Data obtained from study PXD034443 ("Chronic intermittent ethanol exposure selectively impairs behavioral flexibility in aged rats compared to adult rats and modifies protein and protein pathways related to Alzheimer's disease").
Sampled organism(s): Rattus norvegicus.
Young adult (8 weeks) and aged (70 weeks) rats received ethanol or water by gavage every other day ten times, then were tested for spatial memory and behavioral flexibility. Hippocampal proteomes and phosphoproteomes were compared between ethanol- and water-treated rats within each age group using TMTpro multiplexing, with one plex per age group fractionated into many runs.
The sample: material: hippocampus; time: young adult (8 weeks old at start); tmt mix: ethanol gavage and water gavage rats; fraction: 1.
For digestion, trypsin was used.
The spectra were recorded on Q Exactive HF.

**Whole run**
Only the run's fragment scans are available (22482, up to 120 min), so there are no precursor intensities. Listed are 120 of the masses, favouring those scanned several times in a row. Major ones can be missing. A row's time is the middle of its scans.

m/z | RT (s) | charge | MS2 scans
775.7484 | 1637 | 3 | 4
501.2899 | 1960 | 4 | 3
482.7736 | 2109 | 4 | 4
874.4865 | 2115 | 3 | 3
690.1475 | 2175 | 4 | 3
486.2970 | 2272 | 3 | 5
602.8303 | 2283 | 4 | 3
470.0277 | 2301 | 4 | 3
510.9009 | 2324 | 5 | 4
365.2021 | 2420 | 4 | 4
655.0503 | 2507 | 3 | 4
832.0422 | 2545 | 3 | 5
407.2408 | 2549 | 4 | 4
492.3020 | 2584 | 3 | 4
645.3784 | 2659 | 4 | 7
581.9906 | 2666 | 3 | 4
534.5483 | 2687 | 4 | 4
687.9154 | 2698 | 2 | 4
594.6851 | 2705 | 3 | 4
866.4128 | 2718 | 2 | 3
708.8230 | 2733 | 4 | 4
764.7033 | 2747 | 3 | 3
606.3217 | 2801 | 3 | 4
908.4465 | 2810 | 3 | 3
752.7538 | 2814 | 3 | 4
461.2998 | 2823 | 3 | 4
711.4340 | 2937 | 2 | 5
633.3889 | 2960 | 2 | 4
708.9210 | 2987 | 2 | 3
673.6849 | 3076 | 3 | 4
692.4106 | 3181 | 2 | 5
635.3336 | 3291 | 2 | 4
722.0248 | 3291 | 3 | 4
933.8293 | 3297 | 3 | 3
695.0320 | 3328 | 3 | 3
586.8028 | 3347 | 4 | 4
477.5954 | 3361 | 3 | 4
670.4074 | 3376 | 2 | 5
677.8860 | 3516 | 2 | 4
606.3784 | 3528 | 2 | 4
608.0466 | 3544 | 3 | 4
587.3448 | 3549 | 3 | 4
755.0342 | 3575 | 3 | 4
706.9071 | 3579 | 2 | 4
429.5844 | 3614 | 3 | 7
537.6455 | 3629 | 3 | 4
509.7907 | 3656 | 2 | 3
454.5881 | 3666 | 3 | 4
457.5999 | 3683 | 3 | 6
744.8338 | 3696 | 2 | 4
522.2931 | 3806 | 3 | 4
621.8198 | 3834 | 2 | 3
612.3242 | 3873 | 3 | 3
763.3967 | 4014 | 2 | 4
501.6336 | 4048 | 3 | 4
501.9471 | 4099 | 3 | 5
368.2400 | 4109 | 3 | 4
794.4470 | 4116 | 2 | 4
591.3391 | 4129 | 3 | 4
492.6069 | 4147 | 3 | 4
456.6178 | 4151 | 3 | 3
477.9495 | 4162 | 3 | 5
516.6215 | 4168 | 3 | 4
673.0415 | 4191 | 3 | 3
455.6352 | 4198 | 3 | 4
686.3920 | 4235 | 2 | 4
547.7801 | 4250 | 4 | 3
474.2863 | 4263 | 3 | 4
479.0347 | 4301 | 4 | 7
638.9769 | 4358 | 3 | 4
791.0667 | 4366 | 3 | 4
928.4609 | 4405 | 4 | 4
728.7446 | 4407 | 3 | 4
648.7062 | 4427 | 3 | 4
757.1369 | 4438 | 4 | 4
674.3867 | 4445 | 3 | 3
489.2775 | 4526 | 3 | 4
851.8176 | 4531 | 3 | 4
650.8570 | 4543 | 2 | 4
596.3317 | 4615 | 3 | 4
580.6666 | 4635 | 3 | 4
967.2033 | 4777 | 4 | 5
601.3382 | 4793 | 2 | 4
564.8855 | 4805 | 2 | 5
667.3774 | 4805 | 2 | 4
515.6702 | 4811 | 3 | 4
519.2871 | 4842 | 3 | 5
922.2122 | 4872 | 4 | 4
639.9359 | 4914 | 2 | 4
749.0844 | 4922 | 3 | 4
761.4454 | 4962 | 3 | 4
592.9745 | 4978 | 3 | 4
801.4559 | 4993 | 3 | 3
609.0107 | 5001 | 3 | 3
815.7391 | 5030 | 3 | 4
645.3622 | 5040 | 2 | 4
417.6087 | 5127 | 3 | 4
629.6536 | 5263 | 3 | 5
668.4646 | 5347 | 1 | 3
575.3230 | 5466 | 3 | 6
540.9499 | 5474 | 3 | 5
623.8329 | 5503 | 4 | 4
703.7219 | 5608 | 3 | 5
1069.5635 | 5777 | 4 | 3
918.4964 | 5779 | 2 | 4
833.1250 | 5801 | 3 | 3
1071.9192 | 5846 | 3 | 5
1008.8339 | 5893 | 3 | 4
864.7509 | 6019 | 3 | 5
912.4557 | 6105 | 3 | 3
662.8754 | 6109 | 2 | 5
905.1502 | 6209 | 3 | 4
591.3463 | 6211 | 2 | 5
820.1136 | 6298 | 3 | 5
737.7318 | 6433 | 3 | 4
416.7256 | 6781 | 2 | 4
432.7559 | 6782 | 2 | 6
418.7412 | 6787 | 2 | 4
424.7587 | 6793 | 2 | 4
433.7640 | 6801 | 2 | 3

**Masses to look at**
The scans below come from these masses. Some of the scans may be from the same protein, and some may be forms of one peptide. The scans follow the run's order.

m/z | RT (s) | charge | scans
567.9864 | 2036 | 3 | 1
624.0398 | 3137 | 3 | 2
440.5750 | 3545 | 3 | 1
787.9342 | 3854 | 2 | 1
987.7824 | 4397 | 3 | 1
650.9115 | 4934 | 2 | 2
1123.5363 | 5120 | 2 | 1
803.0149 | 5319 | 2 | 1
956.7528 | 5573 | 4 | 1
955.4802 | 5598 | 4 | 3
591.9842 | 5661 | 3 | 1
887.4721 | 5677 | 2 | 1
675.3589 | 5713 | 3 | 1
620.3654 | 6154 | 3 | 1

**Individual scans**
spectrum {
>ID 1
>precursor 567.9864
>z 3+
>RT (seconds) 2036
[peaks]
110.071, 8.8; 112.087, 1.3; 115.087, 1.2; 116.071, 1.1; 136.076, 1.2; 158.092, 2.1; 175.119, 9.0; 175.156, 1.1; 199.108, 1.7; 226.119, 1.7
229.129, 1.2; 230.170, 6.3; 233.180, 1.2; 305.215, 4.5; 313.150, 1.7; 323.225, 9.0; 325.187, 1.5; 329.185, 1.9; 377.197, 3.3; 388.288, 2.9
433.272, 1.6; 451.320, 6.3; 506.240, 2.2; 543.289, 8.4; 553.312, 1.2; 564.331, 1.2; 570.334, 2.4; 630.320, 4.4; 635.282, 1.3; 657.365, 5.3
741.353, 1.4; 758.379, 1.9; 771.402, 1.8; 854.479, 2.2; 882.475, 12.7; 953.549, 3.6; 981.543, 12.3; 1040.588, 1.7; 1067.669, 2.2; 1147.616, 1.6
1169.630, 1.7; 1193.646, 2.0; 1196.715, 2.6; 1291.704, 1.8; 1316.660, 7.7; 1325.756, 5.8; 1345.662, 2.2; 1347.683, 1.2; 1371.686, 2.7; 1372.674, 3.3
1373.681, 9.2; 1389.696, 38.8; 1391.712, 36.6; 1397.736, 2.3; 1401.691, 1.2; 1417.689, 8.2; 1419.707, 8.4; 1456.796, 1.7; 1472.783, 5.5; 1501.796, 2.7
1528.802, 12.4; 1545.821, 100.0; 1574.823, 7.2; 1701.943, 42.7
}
Peak labels: {"y1": 175.12, "y3": 377.20, "y4": 506.24, "y5": 635.28, "b3": 564.33, "b5": 1067.67, "b6": 1196.72, "b7": 1325.76, "b8": 1456.80, "y1-NH3": 158.09, "y2-NH3": 229.13, "prec": 1701.94, "immonium R-NH3": 112.09, "cleaved tag": 305.22}
Sequences that fit:
#1 (+304.21)-GTTAK(+304.21)EEMAR	90%

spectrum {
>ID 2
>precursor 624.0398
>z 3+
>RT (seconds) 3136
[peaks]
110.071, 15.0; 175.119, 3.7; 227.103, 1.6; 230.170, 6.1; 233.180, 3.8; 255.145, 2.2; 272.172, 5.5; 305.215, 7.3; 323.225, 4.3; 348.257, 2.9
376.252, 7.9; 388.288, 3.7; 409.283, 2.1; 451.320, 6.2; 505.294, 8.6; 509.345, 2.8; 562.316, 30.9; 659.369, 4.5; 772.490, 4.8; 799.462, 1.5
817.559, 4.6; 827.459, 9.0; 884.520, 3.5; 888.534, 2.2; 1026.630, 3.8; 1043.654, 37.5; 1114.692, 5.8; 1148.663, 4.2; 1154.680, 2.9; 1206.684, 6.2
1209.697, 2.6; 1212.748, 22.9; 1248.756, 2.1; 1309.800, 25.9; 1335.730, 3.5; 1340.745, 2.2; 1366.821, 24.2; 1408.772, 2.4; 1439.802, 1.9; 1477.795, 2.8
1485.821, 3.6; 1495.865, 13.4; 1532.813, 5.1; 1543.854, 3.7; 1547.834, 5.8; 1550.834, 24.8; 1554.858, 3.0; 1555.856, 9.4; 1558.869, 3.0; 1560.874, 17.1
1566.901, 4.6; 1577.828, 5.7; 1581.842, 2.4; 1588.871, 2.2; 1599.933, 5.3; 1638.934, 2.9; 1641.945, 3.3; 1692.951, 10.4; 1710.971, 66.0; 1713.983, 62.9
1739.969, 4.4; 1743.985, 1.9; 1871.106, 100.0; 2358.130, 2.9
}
Peak labels: {"y1": 175.12, "y2": 272.17, "y4": 817.56, "y4 2+": 409.28, "y6": 1043.65, "y7": 1114.69, "b1": 376.25, "b2": 505.29, "b3": 562.32, "b4": 659.37, "b6": 827.46, "y2-NH3": 255.15, "y6-NH3": 1026.63, "a1": 348.26, "a6": 799.46, "cleaved tag": 305.22}
Sequences that fit:
#1 (+304.21)-AEGPPAPELK(+304.21)PR	99%

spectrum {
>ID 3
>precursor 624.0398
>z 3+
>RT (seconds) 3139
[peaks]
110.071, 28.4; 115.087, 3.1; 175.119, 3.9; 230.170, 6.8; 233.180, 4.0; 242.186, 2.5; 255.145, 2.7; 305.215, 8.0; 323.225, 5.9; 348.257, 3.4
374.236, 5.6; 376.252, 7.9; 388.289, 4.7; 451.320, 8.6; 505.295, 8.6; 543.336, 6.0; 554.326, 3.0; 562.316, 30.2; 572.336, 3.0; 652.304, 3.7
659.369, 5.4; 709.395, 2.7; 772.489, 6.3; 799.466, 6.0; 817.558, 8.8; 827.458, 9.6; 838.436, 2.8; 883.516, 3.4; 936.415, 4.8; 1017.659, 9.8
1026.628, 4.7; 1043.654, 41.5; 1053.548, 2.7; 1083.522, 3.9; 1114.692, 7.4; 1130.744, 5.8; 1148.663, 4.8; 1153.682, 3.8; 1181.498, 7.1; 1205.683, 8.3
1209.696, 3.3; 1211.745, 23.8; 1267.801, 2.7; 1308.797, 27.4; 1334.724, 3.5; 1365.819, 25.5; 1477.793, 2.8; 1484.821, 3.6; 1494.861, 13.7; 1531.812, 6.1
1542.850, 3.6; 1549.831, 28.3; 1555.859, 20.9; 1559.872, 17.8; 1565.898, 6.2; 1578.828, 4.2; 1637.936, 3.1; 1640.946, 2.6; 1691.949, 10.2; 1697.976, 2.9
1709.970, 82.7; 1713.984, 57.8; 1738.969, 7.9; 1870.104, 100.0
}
Same precursor as scan 2 and at about the same time. Shared peaks include that scan's b2, b3, b4, b6, y1, y4, y6 and y7.
Peak labels: {"y1": 175.12, "y4": 817.56, "y6": 1043.65, "y7": 1114.69, "y8": 1211.75, "y9": 1308.80, "y10": 1365.82, "y11": 1494.86, "b1": 376.25, "b2": 505.30, "b3": 562.32, "b4": 659.37, "b6": 827.46, "b8": 1053.55, "y2-NH3": 255.15, "y6-NH3": 1026.63, "a1": 348.26, "a6": 799.47, "prec": 1870.10, "PELK(+304.21) internal": 772.49, "cleaved tag": 305.22}
Sequences that fit:
#1 (+304.21)-AEGPPAPELK(+304.21)PR	99%

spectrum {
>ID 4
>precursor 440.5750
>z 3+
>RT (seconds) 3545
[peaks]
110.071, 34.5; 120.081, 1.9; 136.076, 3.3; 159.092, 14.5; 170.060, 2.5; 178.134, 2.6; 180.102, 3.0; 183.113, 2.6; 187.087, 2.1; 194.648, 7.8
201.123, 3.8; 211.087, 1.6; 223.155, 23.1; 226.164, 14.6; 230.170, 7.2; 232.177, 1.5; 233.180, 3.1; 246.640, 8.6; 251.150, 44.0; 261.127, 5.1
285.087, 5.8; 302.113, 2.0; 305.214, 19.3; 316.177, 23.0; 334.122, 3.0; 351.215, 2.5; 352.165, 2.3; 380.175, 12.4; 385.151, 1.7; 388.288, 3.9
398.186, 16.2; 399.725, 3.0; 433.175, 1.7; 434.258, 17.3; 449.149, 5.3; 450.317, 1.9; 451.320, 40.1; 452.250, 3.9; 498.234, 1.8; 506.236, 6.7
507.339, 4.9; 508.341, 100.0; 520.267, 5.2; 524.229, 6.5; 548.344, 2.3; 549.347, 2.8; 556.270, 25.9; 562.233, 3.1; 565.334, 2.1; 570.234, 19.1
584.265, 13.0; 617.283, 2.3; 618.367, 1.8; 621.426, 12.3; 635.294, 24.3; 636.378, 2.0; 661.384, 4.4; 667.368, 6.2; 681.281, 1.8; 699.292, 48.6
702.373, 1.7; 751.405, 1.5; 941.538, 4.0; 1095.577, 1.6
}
Peak labels: {"y1": 451.32, "y1 2+": 226.16, "y2": 508.34, "y3": 621.43, "b2": 251.15, "b3": 398.19, "b4": 584.27, "b5": 699.29, "b3-H2O": 380.18, "b4-CH4SO": 520.27, "b5-CH4SO": 635.29, "b5-H2O": 681.28, "a2": 223.16, "a4": 556.27, "LM(+15.99) internal": 261.13, "WD internal": 302.11, "M(+15.99)W internal": 334.12, "M(+15.99)WD internal": 449.15, "LM(+15.99)WD internal": 562.23, "immonium H": 110.07, "immonium W": 159.09, "cleaved tag": 305.21}
Sequences that fit:
#1 HLM(+15.99)WDLGK(+304.21)	99%

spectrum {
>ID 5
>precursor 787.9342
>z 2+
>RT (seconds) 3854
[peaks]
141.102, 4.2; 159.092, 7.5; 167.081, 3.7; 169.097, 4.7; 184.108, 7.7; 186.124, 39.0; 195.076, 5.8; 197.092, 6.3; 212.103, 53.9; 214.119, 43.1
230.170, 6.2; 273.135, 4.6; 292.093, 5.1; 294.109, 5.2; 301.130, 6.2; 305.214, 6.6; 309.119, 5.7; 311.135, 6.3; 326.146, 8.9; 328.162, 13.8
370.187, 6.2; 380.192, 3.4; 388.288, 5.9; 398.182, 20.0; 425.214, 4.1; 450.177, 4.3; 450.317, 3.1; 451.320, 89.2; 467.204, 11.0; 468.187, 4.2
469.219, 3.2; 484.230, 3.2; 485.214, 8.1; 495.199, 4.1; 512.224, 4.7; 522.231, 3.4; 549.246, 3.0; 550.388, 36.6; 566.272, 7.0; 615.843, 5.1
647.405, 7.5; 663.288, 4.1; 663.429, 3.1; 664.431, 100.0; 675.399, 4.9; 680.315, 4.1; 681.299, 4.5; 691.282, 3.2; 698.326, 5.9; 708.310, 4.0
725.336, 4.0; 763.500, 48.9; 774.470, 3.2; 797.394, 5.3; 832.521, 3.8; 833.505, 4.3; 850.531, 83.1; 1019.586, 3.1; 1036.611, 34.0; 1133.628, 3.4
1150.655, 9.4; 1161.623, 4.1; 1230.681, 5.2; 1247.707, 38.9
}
Peak labels: {"y1": 451.32, "y2": 550.39, "y3": 664.43, "y4": 763.50, "y5": 850.53, "y6": 1036.61, "y7": 1150.66, "y8": 1247.71, "b2": 214.12, "b3": 328.16, "b4": 425.21, "b6": 725.34, "y3-NH3": 647.41, "y5-H2O": 832.52, "y5-NH3": 833.51, "y6-NH3": 1019.59, "y7-NH3": 1133.63, "y8-NH3": 1230.68, "y8-NH3 2+": 615.84, "b2-NH3": 197.09, "b3-NH3": 311.14, "b5-NH3": 522.23, "b6-NH3": 708.31, "a2": 186.12, "NP-CO internal": 184.11, "NP internal": 212.10, "NW-CO internal": 273.14, "NW internal": 301.13, "NPN internal": 326.15, "PNW internal": 398.18, "PNWS internal": 485.21, "NPNW internal": 512.22, "PNWSVN internal": 698.33, "immonium W": 159.09, "cleaved tag": 305.21}
Sequences that fit:
#1 NVNPNWSVNVK(+304.21)	99%

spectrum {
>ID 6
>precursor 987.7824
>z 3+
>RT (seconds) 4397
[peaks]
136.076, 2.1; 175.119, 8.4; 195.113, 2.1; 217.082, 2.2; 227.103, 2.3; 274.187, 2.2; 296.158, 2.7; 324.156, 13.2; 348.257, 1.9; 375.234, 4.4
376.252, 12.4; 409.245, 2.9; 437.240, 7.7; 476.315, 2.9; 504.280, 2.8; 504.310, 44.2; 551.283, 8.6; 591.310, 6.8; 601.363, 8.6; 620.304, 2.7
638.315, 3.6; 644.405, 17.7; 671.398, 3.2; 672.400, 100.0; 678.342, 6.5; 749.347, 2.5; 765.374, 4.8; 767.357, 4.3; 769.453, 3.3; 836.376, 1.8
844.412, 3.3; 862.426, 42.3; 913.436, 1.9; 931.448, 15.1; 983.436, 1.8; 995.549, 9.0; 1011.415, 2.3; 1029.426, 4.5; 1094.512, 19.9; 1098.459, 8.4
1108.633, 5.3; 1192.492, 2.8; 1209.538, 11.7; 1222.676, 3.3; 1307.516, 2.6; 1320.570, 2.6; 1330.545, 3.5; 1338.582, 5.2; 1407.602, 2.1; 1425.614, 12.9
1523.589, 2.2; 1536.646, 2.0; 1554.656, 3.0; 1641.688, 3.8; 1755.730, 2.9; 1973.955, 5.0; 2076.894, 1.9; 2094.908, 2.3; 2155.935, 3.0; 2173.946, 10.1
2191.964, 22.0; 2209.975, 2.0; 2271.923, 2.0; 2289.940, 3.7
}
Peak labels: {"y1": 175.12, "y2": 274.19, "y3": 375.23, "y4": 504.28, "y5": 591.31, "y5 2+": 296.16, "y6": 678.34, "y7": 765.37, "y8": 862.43, "y9": 1029.43, "y10": 1192.49, "y11": 1307.52, "y13": 1523.59, "y20": 2289.94, "b1": 376.25, "b2": 504.31, "b3": 601.36, "b4": 672.40, "b5": 769.45, "b7": 995.55, "b8": 1108.63, "b9": 1222.68, "y8-H2O": 844.41, "y9-H3PO4": 931.45, "y9-H2O": 1011.42, "y10-H3PO4": 1094.51, "y11-H3PO4": 1209.54, "y12-H3PO4": 1338.58, "y13-H3PO4": 1425.61, "y14-H3PO4": 1554.66, "y15-H3PO4": 1641.69, "y16-H3PO4": 1755.73, "y19-H3PO4": 2094.91, "y20-H3PO4": 2191.96, "y20-H2O": 2271.92, "a1": 348.26, "a2": 476.32, "a4": 644.41, "PP internal": 195.11, "SE internal": 217.08, "PE internal": 227.10, "PPE internal": 324.16, "PPEL internal": 437.24, "PPELN internal": 551.28, "PPELNS internal": 638.32, "immonium Y": 136.08}
Sequences that fit:
#1 (+304.21)-AQPAPPELNSESEDYS(+79.97)PSSSETVR	99%

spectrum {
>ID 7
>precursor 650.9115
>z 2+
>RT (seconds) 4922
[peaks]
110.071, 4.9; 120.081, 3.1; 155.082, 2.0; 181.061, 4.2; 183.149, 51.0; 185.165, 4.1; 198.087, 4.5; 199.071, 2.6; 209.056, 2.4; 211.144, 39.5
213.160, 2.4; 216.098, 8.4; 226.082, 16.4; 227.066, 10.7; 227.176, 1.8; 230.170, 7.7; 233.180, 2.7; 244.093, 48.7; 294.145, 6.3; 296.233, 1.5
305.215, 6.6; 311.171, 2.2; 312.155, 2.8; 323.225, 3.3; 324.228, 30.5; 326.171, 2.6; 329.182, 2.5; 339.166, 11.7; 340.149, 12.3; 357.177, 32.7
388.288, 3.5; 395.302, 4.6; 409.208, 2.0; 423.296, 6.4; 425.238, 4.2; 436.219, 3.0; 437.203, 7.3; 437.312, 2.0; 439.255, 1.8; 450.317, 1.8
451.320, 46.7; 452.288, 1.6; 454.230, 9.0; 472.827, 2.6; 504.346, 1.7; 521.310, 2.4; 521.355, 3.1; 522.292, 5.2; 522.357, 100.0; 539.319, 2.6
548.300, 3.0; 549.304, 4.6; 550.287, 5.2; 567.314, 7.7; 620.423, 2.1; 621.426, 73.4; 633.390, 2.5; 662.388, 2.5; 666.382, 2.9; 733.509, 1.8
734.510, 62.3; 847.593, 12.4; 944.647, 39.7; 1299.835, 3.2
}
Peak labels: {"y1": 451.32, "y2": 522.36, "y3": 621.43, "y4": 734.51, "y5": 847.59, "y6": 944.65, "y6 2+": 472.83, "b2": 244.09, "b3": 357.18, "b4": 454.23, "b5": 567.31, "y2-H2O": 504.35, "b2-H2O": 226.08, "b2-NH3": 227.07, "b3-H2O": 339.17, "b3-NH3": 340.15, "b4-H2O": 436.22, "b4-NH3": 437.20, "b5-H2O": 549.30, "b5-NH3": 550.29, "b6-H2O": 662.39, "a2": 216.10, "a3": 329.18, "a5": 539.32, "LP-CO internal": 183.15, "LV-CO internal": 185.17, "LP internal": 211.14, "LV internal": 213.16, "IL internal": 227.18, "LPI internal": 324.23, "DLP internal": 326.17, "PILV internal": 423.30, "LPIL internal": 437.31, "DLPI internal": 439.26, "cleaved tag": 305.22}
Sequences that fit:
#1 QDLPILVAK(+304.21)	99%

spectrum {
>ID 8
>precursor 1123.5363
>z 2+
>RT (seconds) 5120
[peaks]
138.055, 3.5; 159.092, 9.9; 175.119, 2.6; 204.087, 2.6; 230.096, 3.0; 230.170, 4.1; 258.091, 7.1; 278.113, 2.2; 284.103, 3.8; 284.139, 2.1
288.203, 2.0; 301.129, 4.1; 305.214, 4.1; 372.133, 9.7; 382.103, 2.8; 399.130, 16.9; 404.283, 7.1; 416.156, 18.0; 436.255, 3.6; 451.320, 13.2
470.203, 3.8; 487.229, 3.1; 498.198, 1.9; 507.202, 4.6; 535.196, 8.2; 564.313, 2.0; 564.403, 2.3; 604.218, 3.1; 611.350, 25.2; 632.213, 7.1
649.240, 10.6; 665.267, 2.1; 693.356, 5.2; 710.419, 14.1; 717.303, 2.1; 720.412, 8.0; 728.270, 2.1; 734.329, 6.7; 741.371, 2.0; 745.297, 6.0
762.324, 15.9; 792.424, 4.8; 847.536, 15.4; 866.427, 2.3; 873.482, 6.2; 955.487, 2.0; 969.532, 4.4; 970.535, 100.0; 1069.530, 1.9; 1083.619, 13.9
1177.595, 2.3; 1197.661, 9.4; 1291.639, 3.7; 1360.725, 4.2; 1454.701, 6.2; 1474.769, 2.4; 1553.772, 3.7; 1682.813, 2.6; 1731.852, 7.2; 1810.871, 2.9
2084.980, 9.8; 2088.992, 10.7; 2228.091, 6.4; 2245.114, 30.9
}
Peak labels: {"y1": 451.32, "y2": 611.35, "y3": 710.42, "y4": 873.48, "y5": 970.54, "y6": 1083.62, "y7": 1197.66, "y8": 1360.73, "y9": 1474.77, "y11": 1731.85, "y11 2+": 866.43, "b2": 301.13, "b3": 416.16, "b2-NH3": 284.10, "b3-NH3": 399.13, "b4-NH3": 498.20, "PC(+57.02)-CO internal": 230.10, "PC(+57.02) internal": 258.09, "NY internal": 278.11, "PC(+57.02)N internal": 372.13, "PC(+57.02)NY internal": 535.20, "PC(+57.02)NYN internal": 649.24, "PC(+57.02)NYNL internal": 762.32, "immonium W": 159.09, "cleaved tag": 305.21}
Sequences that fit:
#1 WNDVPC(+57.02)NYNLPYVC(+57.02)K(+304.21)	99%

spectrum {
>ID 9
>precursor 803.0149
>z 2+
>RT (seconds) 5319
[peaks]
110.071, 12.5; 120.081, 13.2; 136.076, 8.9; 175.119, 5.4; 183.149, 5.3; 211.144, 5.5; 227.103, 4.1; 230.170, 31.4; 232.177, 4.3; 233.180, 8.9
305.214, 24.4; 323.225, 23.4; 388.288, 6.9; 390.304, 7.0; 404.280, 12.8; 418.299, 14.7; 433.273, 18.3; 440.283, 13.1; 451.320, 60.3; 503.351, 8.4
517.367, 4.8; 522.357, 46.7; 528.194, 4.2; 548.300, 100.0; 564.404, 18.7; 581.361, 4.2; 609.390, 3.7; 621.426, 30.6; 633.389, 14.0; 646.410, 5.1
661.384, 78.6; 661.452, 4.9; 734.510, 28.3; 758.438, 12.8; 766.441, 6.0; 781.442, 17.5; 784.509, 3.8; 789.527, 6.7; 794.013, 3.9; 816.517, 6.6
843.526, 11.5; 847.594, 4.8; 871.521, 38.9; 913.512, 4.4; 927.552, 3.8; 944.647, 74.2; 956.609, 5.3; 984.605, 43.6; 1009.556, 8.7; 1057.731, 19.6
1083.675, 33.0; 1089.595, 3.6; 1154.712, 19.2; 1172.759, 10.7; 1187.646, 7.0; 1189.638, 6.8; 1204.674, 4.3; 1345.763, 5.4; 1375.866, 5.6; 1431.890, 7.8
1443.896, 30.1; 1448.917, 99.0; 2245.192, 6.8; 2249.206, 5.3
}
Compared with scan 7, the neutral mass is about 304.21 Da heavier. Recurring here: scan 7's y1, y2, y3, y4, y5 and y6. Moved by the same mass: scan 7's b2 to 548.30, b3 to 661.38, b4 to 758.44, b5 to 871.52.
Peak labels: {"y1": 451.32, "y2": 522.36, "y3": 621.43, "y4": 734.51, "y5": 847.59, "y6": 944.65, "y7": 1057.73, "y8": 1172.76, "b1": 433.27, "b2": 548.30, "b3": 661.38, "b4": 758.44, "b5": 871.52, "b6": 984.61, "b7": 1083.68, "b8": 1154.71, "a3": 633.39, "a5": 843.53, "a6": 956.61, "prec-H2O 2+": 794.01, "LP-CO internal": 183.15, "LP internal": 211.14, "cleaved tag": 305.21}
Sequences that fit:
#1 (+304.21)-QDLPILVAK(+304.21)	99%

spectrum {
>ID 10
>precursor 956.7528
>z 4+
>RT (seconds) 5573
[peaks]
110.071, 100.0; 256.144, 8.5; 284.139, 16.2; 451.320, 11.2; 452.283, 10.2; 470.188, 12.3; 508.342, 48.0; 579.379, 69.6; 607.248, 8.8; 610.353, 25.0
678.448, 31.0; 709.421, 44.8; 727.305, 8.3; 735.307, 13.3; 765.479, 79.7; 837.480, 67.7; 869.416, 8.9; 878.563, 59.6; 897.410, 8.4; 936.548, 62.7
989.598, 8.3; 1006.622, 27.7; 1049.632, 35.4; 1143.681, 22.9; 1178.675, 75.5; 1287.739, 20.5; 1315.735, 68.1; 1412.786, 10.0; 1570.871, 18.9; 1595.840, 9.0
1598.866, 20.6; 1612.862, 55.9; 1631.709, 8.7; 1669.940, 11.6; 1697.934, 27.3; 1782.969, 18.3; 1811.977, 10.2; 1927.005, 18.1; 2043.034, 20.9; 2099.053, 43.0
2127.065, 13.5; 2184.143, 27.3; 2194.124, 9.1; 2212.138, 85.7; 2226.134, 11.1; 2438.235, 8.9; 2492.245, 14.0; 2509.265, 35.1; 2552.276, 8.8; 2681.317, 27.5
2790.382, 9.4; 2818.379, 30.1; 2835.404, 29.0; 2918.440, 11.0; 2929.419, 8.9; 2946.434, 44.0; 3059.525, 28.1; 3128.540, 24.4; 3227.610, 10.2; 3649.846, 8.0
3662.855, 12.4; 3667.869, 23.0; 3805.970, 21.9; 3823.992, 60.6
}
Peak labels: {"y1": 451.32, "y2": 508.34, "y3": 579.38, "y4": 678.45, "y5": 765.48, "y6": 878.56, "y7": 1006.62, "y8": 1143.68, "y12": 1612.86, "y14": 1782.97, "y17": 2127.07, "y18": 2226.13, "y20": 2509.27, "b1": 452.28, "b3": 610.35, "b4": 709.42, "b5": 837.48, "b6": 936.55, "b7": 1049.63, "b8": 1178.68, "b9": 1315.74, "b10": 1412.79, "b11": 1598.87, "b12": 1697.93, "b13": 1811.98, "b14": 1927.01, "b16": 2099.05, "b17": 2212.14, "b19": 2438.24, "b20": 2552.28, "b21": 2681.32, "b22": 2818.38, "b23": 2946.43, "b24": 3059.53, "y7-NH3": 989.60, "y12-NH3": 1595.84, "y20-NH3": 2492.25, "b17-H2O": 2194.12, "b23-NH3": 2929.42, "b25-H2O": 3128.54, "b26-H2O": 3227.61, "a9": 1287.74, "a11": 1570.87, "a12": 1669.94, "a17": 2184.14, "a22": 2790.38, "a23": 2918.44, "prec": 3823.99, "PW-CO internal": 256.14, "PW internal": 284.14, "PENE internal": 470.19, "PENEH internal": 607.25, "PWVNDD internal": 727.31, "PENEHQ internal": 735.31, "immonium H": 110.07}
Sequences that fit:
#1 (+304.21)-FSAVQVLEHPWVNDDGLPENEHQLSVAGK(+304.21)	99%

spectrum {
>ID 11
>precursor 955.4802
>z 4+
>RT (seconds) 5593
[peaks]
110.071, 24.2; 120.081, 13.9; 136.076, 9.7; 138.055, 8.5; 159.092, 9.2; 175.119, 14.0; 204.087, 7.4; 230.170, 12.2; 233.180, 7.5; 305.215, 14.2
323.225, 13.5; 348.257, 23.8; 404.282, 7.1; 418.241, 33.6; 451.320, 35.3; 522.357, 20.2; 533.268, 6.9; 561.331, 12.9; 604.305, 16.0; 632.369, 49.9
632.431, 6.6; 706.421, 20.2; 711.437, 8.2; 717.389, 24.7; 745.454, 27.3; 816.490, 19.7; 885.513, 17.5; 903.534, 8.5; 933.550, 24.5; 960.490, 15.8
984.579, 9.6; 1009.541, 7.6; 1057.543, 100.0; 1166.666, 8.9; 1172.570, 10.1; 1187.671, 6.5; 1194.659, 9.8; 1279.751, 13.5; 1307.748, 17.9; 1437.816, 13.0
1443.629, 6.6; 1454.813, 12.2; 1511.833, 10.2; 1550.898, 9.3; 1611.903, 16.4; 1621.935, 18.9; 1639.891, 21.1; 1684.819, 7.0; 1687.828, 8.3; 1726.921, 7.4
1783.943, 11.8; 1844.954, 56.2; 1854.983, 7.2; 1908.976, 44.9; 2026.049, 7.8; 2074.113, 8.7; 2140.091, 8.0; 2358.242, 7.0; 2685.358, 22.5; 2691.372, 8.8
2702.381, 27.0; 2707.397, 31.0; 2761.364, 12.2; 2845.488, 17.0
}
Peak labels: {"y1": 175.12, "y4": 418.24, "y5": 533.27, "y6": 604.31, "y7": 717.39, "y9": 960.49, "y10": 1057.54, "y11": 1172.57, "b3": 561.33, "b4": 632.37, "b5": 745.45, "b6": 816.49, "b10": 1187.67, "b12": 1437.82, "b13": 1550.90, "b14": 1621.94, "b17": 2074.11, "y13-NH3": 1443.63, "y32-H2O 2+": 1684.82, "b7-H2O": 885.51, "b8-H2O": 984.58, "immonium H": 110.07, "immonium W": 159.09, "cleaved tag": 305.22}
Sequences that fit:
#1 (+304.21)-QGAALASVGQLHLAWHEGLDQC(+57.02)DPGWLADGSVR	99%

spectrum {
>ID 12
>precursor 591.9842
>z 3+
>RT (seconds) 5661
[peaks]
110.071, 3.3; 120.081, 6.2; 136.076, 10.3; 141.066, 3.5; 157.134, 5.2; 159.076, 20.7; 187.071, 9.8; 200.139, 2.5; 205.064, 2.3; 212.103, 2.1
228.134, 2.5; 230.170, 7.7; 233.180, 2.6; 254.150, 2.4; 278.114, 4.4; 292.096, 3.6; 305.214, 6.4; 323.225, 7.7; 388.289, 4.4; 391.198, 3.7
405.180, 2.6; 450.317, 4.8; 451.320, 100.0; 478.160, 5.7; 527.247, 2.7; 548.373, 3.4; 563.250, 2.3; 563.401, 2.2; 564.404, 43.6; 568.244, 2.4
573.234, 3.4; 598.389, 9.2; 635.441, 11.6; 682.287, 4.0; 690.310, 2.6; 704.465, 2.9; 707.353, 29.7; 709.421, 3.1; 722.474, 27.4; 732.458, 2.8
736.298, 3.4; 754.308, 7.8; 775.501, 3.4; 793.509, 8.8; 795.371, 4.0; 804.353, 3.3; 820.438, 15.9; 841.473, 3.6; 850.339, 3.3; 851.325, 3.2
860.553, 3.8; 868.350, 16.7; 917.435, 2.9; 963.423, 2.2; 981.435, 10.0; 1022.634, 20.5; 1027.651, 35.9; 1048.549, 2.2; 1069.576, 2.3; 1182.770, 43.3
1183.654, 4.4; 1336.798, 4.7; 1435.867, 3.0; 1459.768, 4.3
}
Peak labels: {"y1": 451.32, "y2": 564.40, "y3": 635.44, "y4": 722.47, "y5": 793.51, "b2": 187.07, "b5": 478.16, "b7": 754.31, "b8": 868.35, "b9": 981.44, "y4-H2O": 704.47, "y5-H2O": 775.50, "b6-CH4SO": 527.25, "b6-H2O": 573.23, "b7-CH4SO": 690.31, "b7-H2O": 736.30, "b8-CH4SO": 804.35, "b8-H2O": 850.34, "b8-NH3": 851.33, "b9-CH4SO": 917.44, "b9-H2O": 963.42, "a2": 159.08, "NL-CO internal": 200.14, "GM(+15.99) internal": 205.06, "NL internal": 228.13, "YN internal": 278.11, "SGM(+15.99) internal": 292.10, "LYN internal": 391.20, "SGM(+15.99)L internal": 405.18, "immonium Y": 136.08, "cleaved tag": 305.21}
Sequences that fit:
#1 DASGM(+15.99)LYNLASAIK(+304.21)	99%

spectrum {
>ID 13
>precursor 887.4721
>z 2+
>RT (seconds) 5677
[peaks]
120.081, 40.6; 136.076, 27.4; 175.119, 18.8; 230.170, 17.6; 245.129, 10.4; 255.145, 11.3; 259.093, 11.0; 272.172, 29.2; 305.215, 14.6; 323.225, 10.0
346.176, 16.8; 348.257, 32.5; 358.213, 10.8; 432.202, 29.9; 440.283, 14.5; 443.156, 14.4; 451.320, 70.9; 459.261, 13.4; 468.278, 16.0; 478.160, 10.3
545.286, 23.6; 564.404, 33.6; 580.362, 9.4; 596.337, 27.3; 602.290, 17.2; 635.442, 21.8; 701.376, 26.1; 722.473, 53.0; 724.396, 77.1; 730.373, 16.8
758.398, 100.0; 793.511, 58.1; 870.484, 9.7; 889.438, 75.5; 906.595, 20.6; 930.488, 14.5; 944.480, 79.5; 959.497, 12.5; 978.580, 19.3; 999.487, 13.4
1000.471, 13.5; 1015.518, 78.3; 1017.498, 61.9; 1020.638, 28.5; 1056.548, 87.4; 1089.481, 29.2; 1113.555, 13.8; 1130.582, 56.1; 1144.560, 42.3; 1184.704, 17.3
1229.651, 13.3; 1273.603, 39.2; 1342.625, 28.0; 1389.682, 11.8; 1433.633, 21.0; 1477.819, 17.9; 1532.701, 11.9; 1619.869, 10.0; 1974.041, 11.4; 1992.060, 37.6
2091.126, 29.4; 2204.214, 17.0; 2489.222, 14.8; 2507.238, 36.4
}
Same neutral mass as scan 12, in a different charge state and at about the same time. The peaks in common include scan 12's b5, y1, y2, y3, y4 and y5.
Peak labels: {"y1": 451.32, "y2": 564.40, "y3": 635.44, "y4": 722.47, "y5": 793.51, "y6": 906.60, "y7": 1020.64, "b5": 478.16, "immonium Y": 136.08, "cleaved tag": 305.22}
Sequences that fit:
#1 DASGM(+15.99)LYNLASAIK(+304.21)	99%

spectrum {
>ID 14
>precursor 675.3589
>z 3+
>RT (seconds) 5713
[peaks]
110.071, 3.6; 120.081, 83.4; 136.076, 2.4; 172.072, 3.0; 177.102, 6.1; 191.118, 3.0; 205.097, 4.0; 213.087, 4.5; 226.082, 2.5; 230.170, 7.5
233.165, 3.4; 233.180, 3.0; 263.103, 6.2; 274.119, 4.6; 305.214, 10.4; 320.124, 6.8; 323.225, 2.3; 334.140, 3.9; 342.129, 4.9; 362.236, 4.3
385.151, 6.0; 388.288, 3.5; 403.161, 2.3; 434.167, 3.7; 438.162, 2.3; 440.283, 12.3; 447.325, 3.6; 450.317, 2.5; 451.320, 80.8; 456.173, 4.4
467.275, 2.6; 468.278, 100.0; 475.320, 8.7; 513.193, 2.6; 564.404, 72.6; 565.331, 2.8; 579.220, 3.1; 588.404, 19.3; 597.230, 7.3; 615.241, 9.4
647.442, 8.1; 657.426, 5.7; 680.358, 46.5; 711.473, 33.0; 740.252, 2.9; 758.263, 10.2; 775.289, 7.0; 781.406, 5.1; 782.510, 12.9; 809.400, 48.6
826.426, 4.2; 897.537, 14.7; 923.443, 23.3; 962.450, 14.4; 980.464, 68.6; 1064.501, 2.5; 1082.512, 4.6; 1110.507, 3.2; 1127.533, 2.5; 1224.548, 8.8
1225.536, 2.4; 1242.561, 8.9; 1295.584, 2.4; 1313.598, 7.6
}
Peak labels: {"y1": 451.32, "y2": 564.40, "y3": 711.47, "y4": 782.51, "y5": 897.54, "b1": 468.28, "b2": 565.33, "b3": 680.36, "b4": 809.40, "b5": 923.44, "b6": 980.46, "b7": 1127.53, "b8": 1242.56, "b9": 1313.60, "b6-H2O": 962.45, "b7-NH3": 1110.51, "b8-H2O": 1224.55, "b8-NH3": 1225.54, "b9-H2O": 1295.58, "a1": 440.28, "a4": 781.41, "NG internal": 172.07, "GF-CO internal": 177.10, "GF internal": 205.10, "PD internal": 213.09, "FD internal": 263.10, "GFD internal": 320.12, "FDA internal": 334.14, "PDE internal": 342.13, "NGFD internal": 434.17, "PDEN internal": 456.17, "PDENG internal": 513.19, "immonium F": 120.08, "immonium Y": 136.08, "cleaved tag": 305.21}
Sequences that fit:
#1 (+304.21)-YPDENGFDAFLK(+304.21)	99%

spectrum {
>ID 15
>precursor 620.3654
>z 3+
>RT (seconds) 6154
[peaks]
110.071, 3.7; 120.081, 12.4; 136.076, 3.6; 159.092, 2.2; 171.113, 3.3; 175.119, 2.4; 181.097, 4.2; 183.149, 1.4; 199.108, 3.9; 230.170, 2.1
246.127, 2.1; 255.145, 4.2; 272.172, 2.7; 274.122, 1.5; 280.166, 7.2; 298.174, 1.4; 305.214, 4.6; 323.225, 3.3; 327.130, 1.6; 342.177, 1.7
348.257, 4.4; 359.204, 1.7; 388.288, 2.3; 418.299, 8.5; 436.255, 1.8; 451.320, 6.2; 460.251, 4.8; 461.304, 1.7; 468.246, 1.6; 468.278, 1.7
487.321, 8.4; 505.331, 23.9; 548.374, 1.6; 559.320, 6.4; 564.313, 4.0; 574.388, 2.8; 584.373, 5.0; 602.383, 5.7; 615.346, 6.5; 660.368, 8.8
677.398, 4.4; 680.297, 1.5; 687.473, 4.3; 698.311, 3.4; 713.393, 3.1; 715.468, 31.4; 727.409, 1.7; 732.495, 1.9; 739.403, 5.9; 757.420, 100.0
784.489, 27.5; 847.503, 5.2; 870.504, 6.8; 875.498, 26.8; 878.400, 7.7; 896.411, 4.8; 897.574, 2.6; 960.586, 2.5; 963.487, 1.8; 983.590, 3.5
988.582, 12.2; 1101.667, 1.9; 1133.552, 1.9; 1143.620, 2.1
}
Peak labels: {"y1": 175.12, "y2": 272.17, "y3": 359.20, "y4": 460.25, "y5": 559.32, "y5 2+": 280.17, "y6": 660.37, "y7": 757.42, "y8": 870.50, "y9": 983.59, "y10": 1143.62, "b1": 418.30, "b2": 505.33, "b3": 602.38, "b4": 715.47, "b5": 875.50, "b6": 988.58, "b7": 1101.67, "y2-NH3": 255.15, "y3-NH3": 342.18, "y7-H2O": 739.40, "b2-H2O": 487.32, "b3-H2O": 584.37, "a3": 574.39, "a4": 687.47, "a5": 847.50, "a6": 960.59, "PT-CO internal": 171.11, "PT-H2O internal": 181.10, "PT internal": 199.11, "LC(+57.02)-CO internal": 246.13, "LC(+57.02) internal": 274.12, "SPL internal": 298.17, "cleaved tag": 305.21}
Sequences that fit:
#1 (+304.21)-LSPLC(+57.02)LIPTVTSPR at M+1	99%

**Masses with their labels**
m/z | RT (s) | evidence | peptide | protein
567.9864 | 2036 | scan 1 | (+304.21)-GTTAK(+304.21)EEMAR | Sdhc
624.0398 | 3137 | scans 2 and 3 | (+304.21)-AEGPPAPELK(+304.21)PR | Ncan
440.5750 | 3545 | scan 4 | HLM(+15.99)WDLGK(+304.21) | Sdhc
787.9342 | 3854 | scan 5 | NVNPNWSVNVK(+304.21) | Dclk1
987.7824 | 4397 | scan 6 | (+304.21)-AQPAPPELNSESEDYS(+79.97)PSSSETVR | Dclk1
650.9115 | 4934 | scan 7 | QDLPILVAK(+304.21) | Ncan
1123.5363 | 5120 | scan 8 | WNDVPC(+57.02)NYNLPYVC(+57.02)K(+304.21) | Ncan
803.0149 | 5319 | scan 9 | (+304.21)-QDLPILVAK(+304.21) | Ncan
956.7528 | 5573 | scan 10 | (+304.21)-FSAVQVLEHPWVNDDGLPENEHQLSVAGK(+304.21) | Dclk1
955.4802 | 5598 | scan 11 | (+304.21)-QGAALASVGQLHLAWHEGLDQC(+57.02)DPGWLADGSVR | Ncan
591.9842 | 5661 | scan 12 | DASGM(+15.99)LYNLASAIK(+304.21) | Dclk1
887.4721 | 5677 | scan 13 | DASGM(+15.99)LYNLASAIK(+304.21) | Dclk1
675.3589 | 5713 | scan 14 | (+304.21)-YPDENGFDAFLK(+304.21) | Nrdc
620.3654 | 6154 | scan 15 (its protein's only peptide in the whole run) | (+304.21)-LSPLC(+57.02)LIPTVTSPR at M+1 | Kctd13 (rests on one peptide)

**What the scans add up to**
- Scans 1 and 4: 2 peptides of Succinate dehydrogenase cytochrome b560 subunit, mitochondrial (Sdhc, F7FI92). These scans cover residues 31-40 and 134-141 of its 169 residues.
- Scans 2, 3, 7, 8, 9 and 11: 4 peptides of Neurocan core protein (Ncan, P55067). These scans cover residues 88-96, 282-314, 381-392 and 1136-1150 of its 1257 residues.
- Scans 5, 6, 10, 12 and 13: 4 peptides of Serine/threonine-protein kinase DCLK1 (Dclk1, A0A8I5ZWQ8). These scans cover residues 145-155, 503-516, 652-680 and 727-750 of its 756 residues.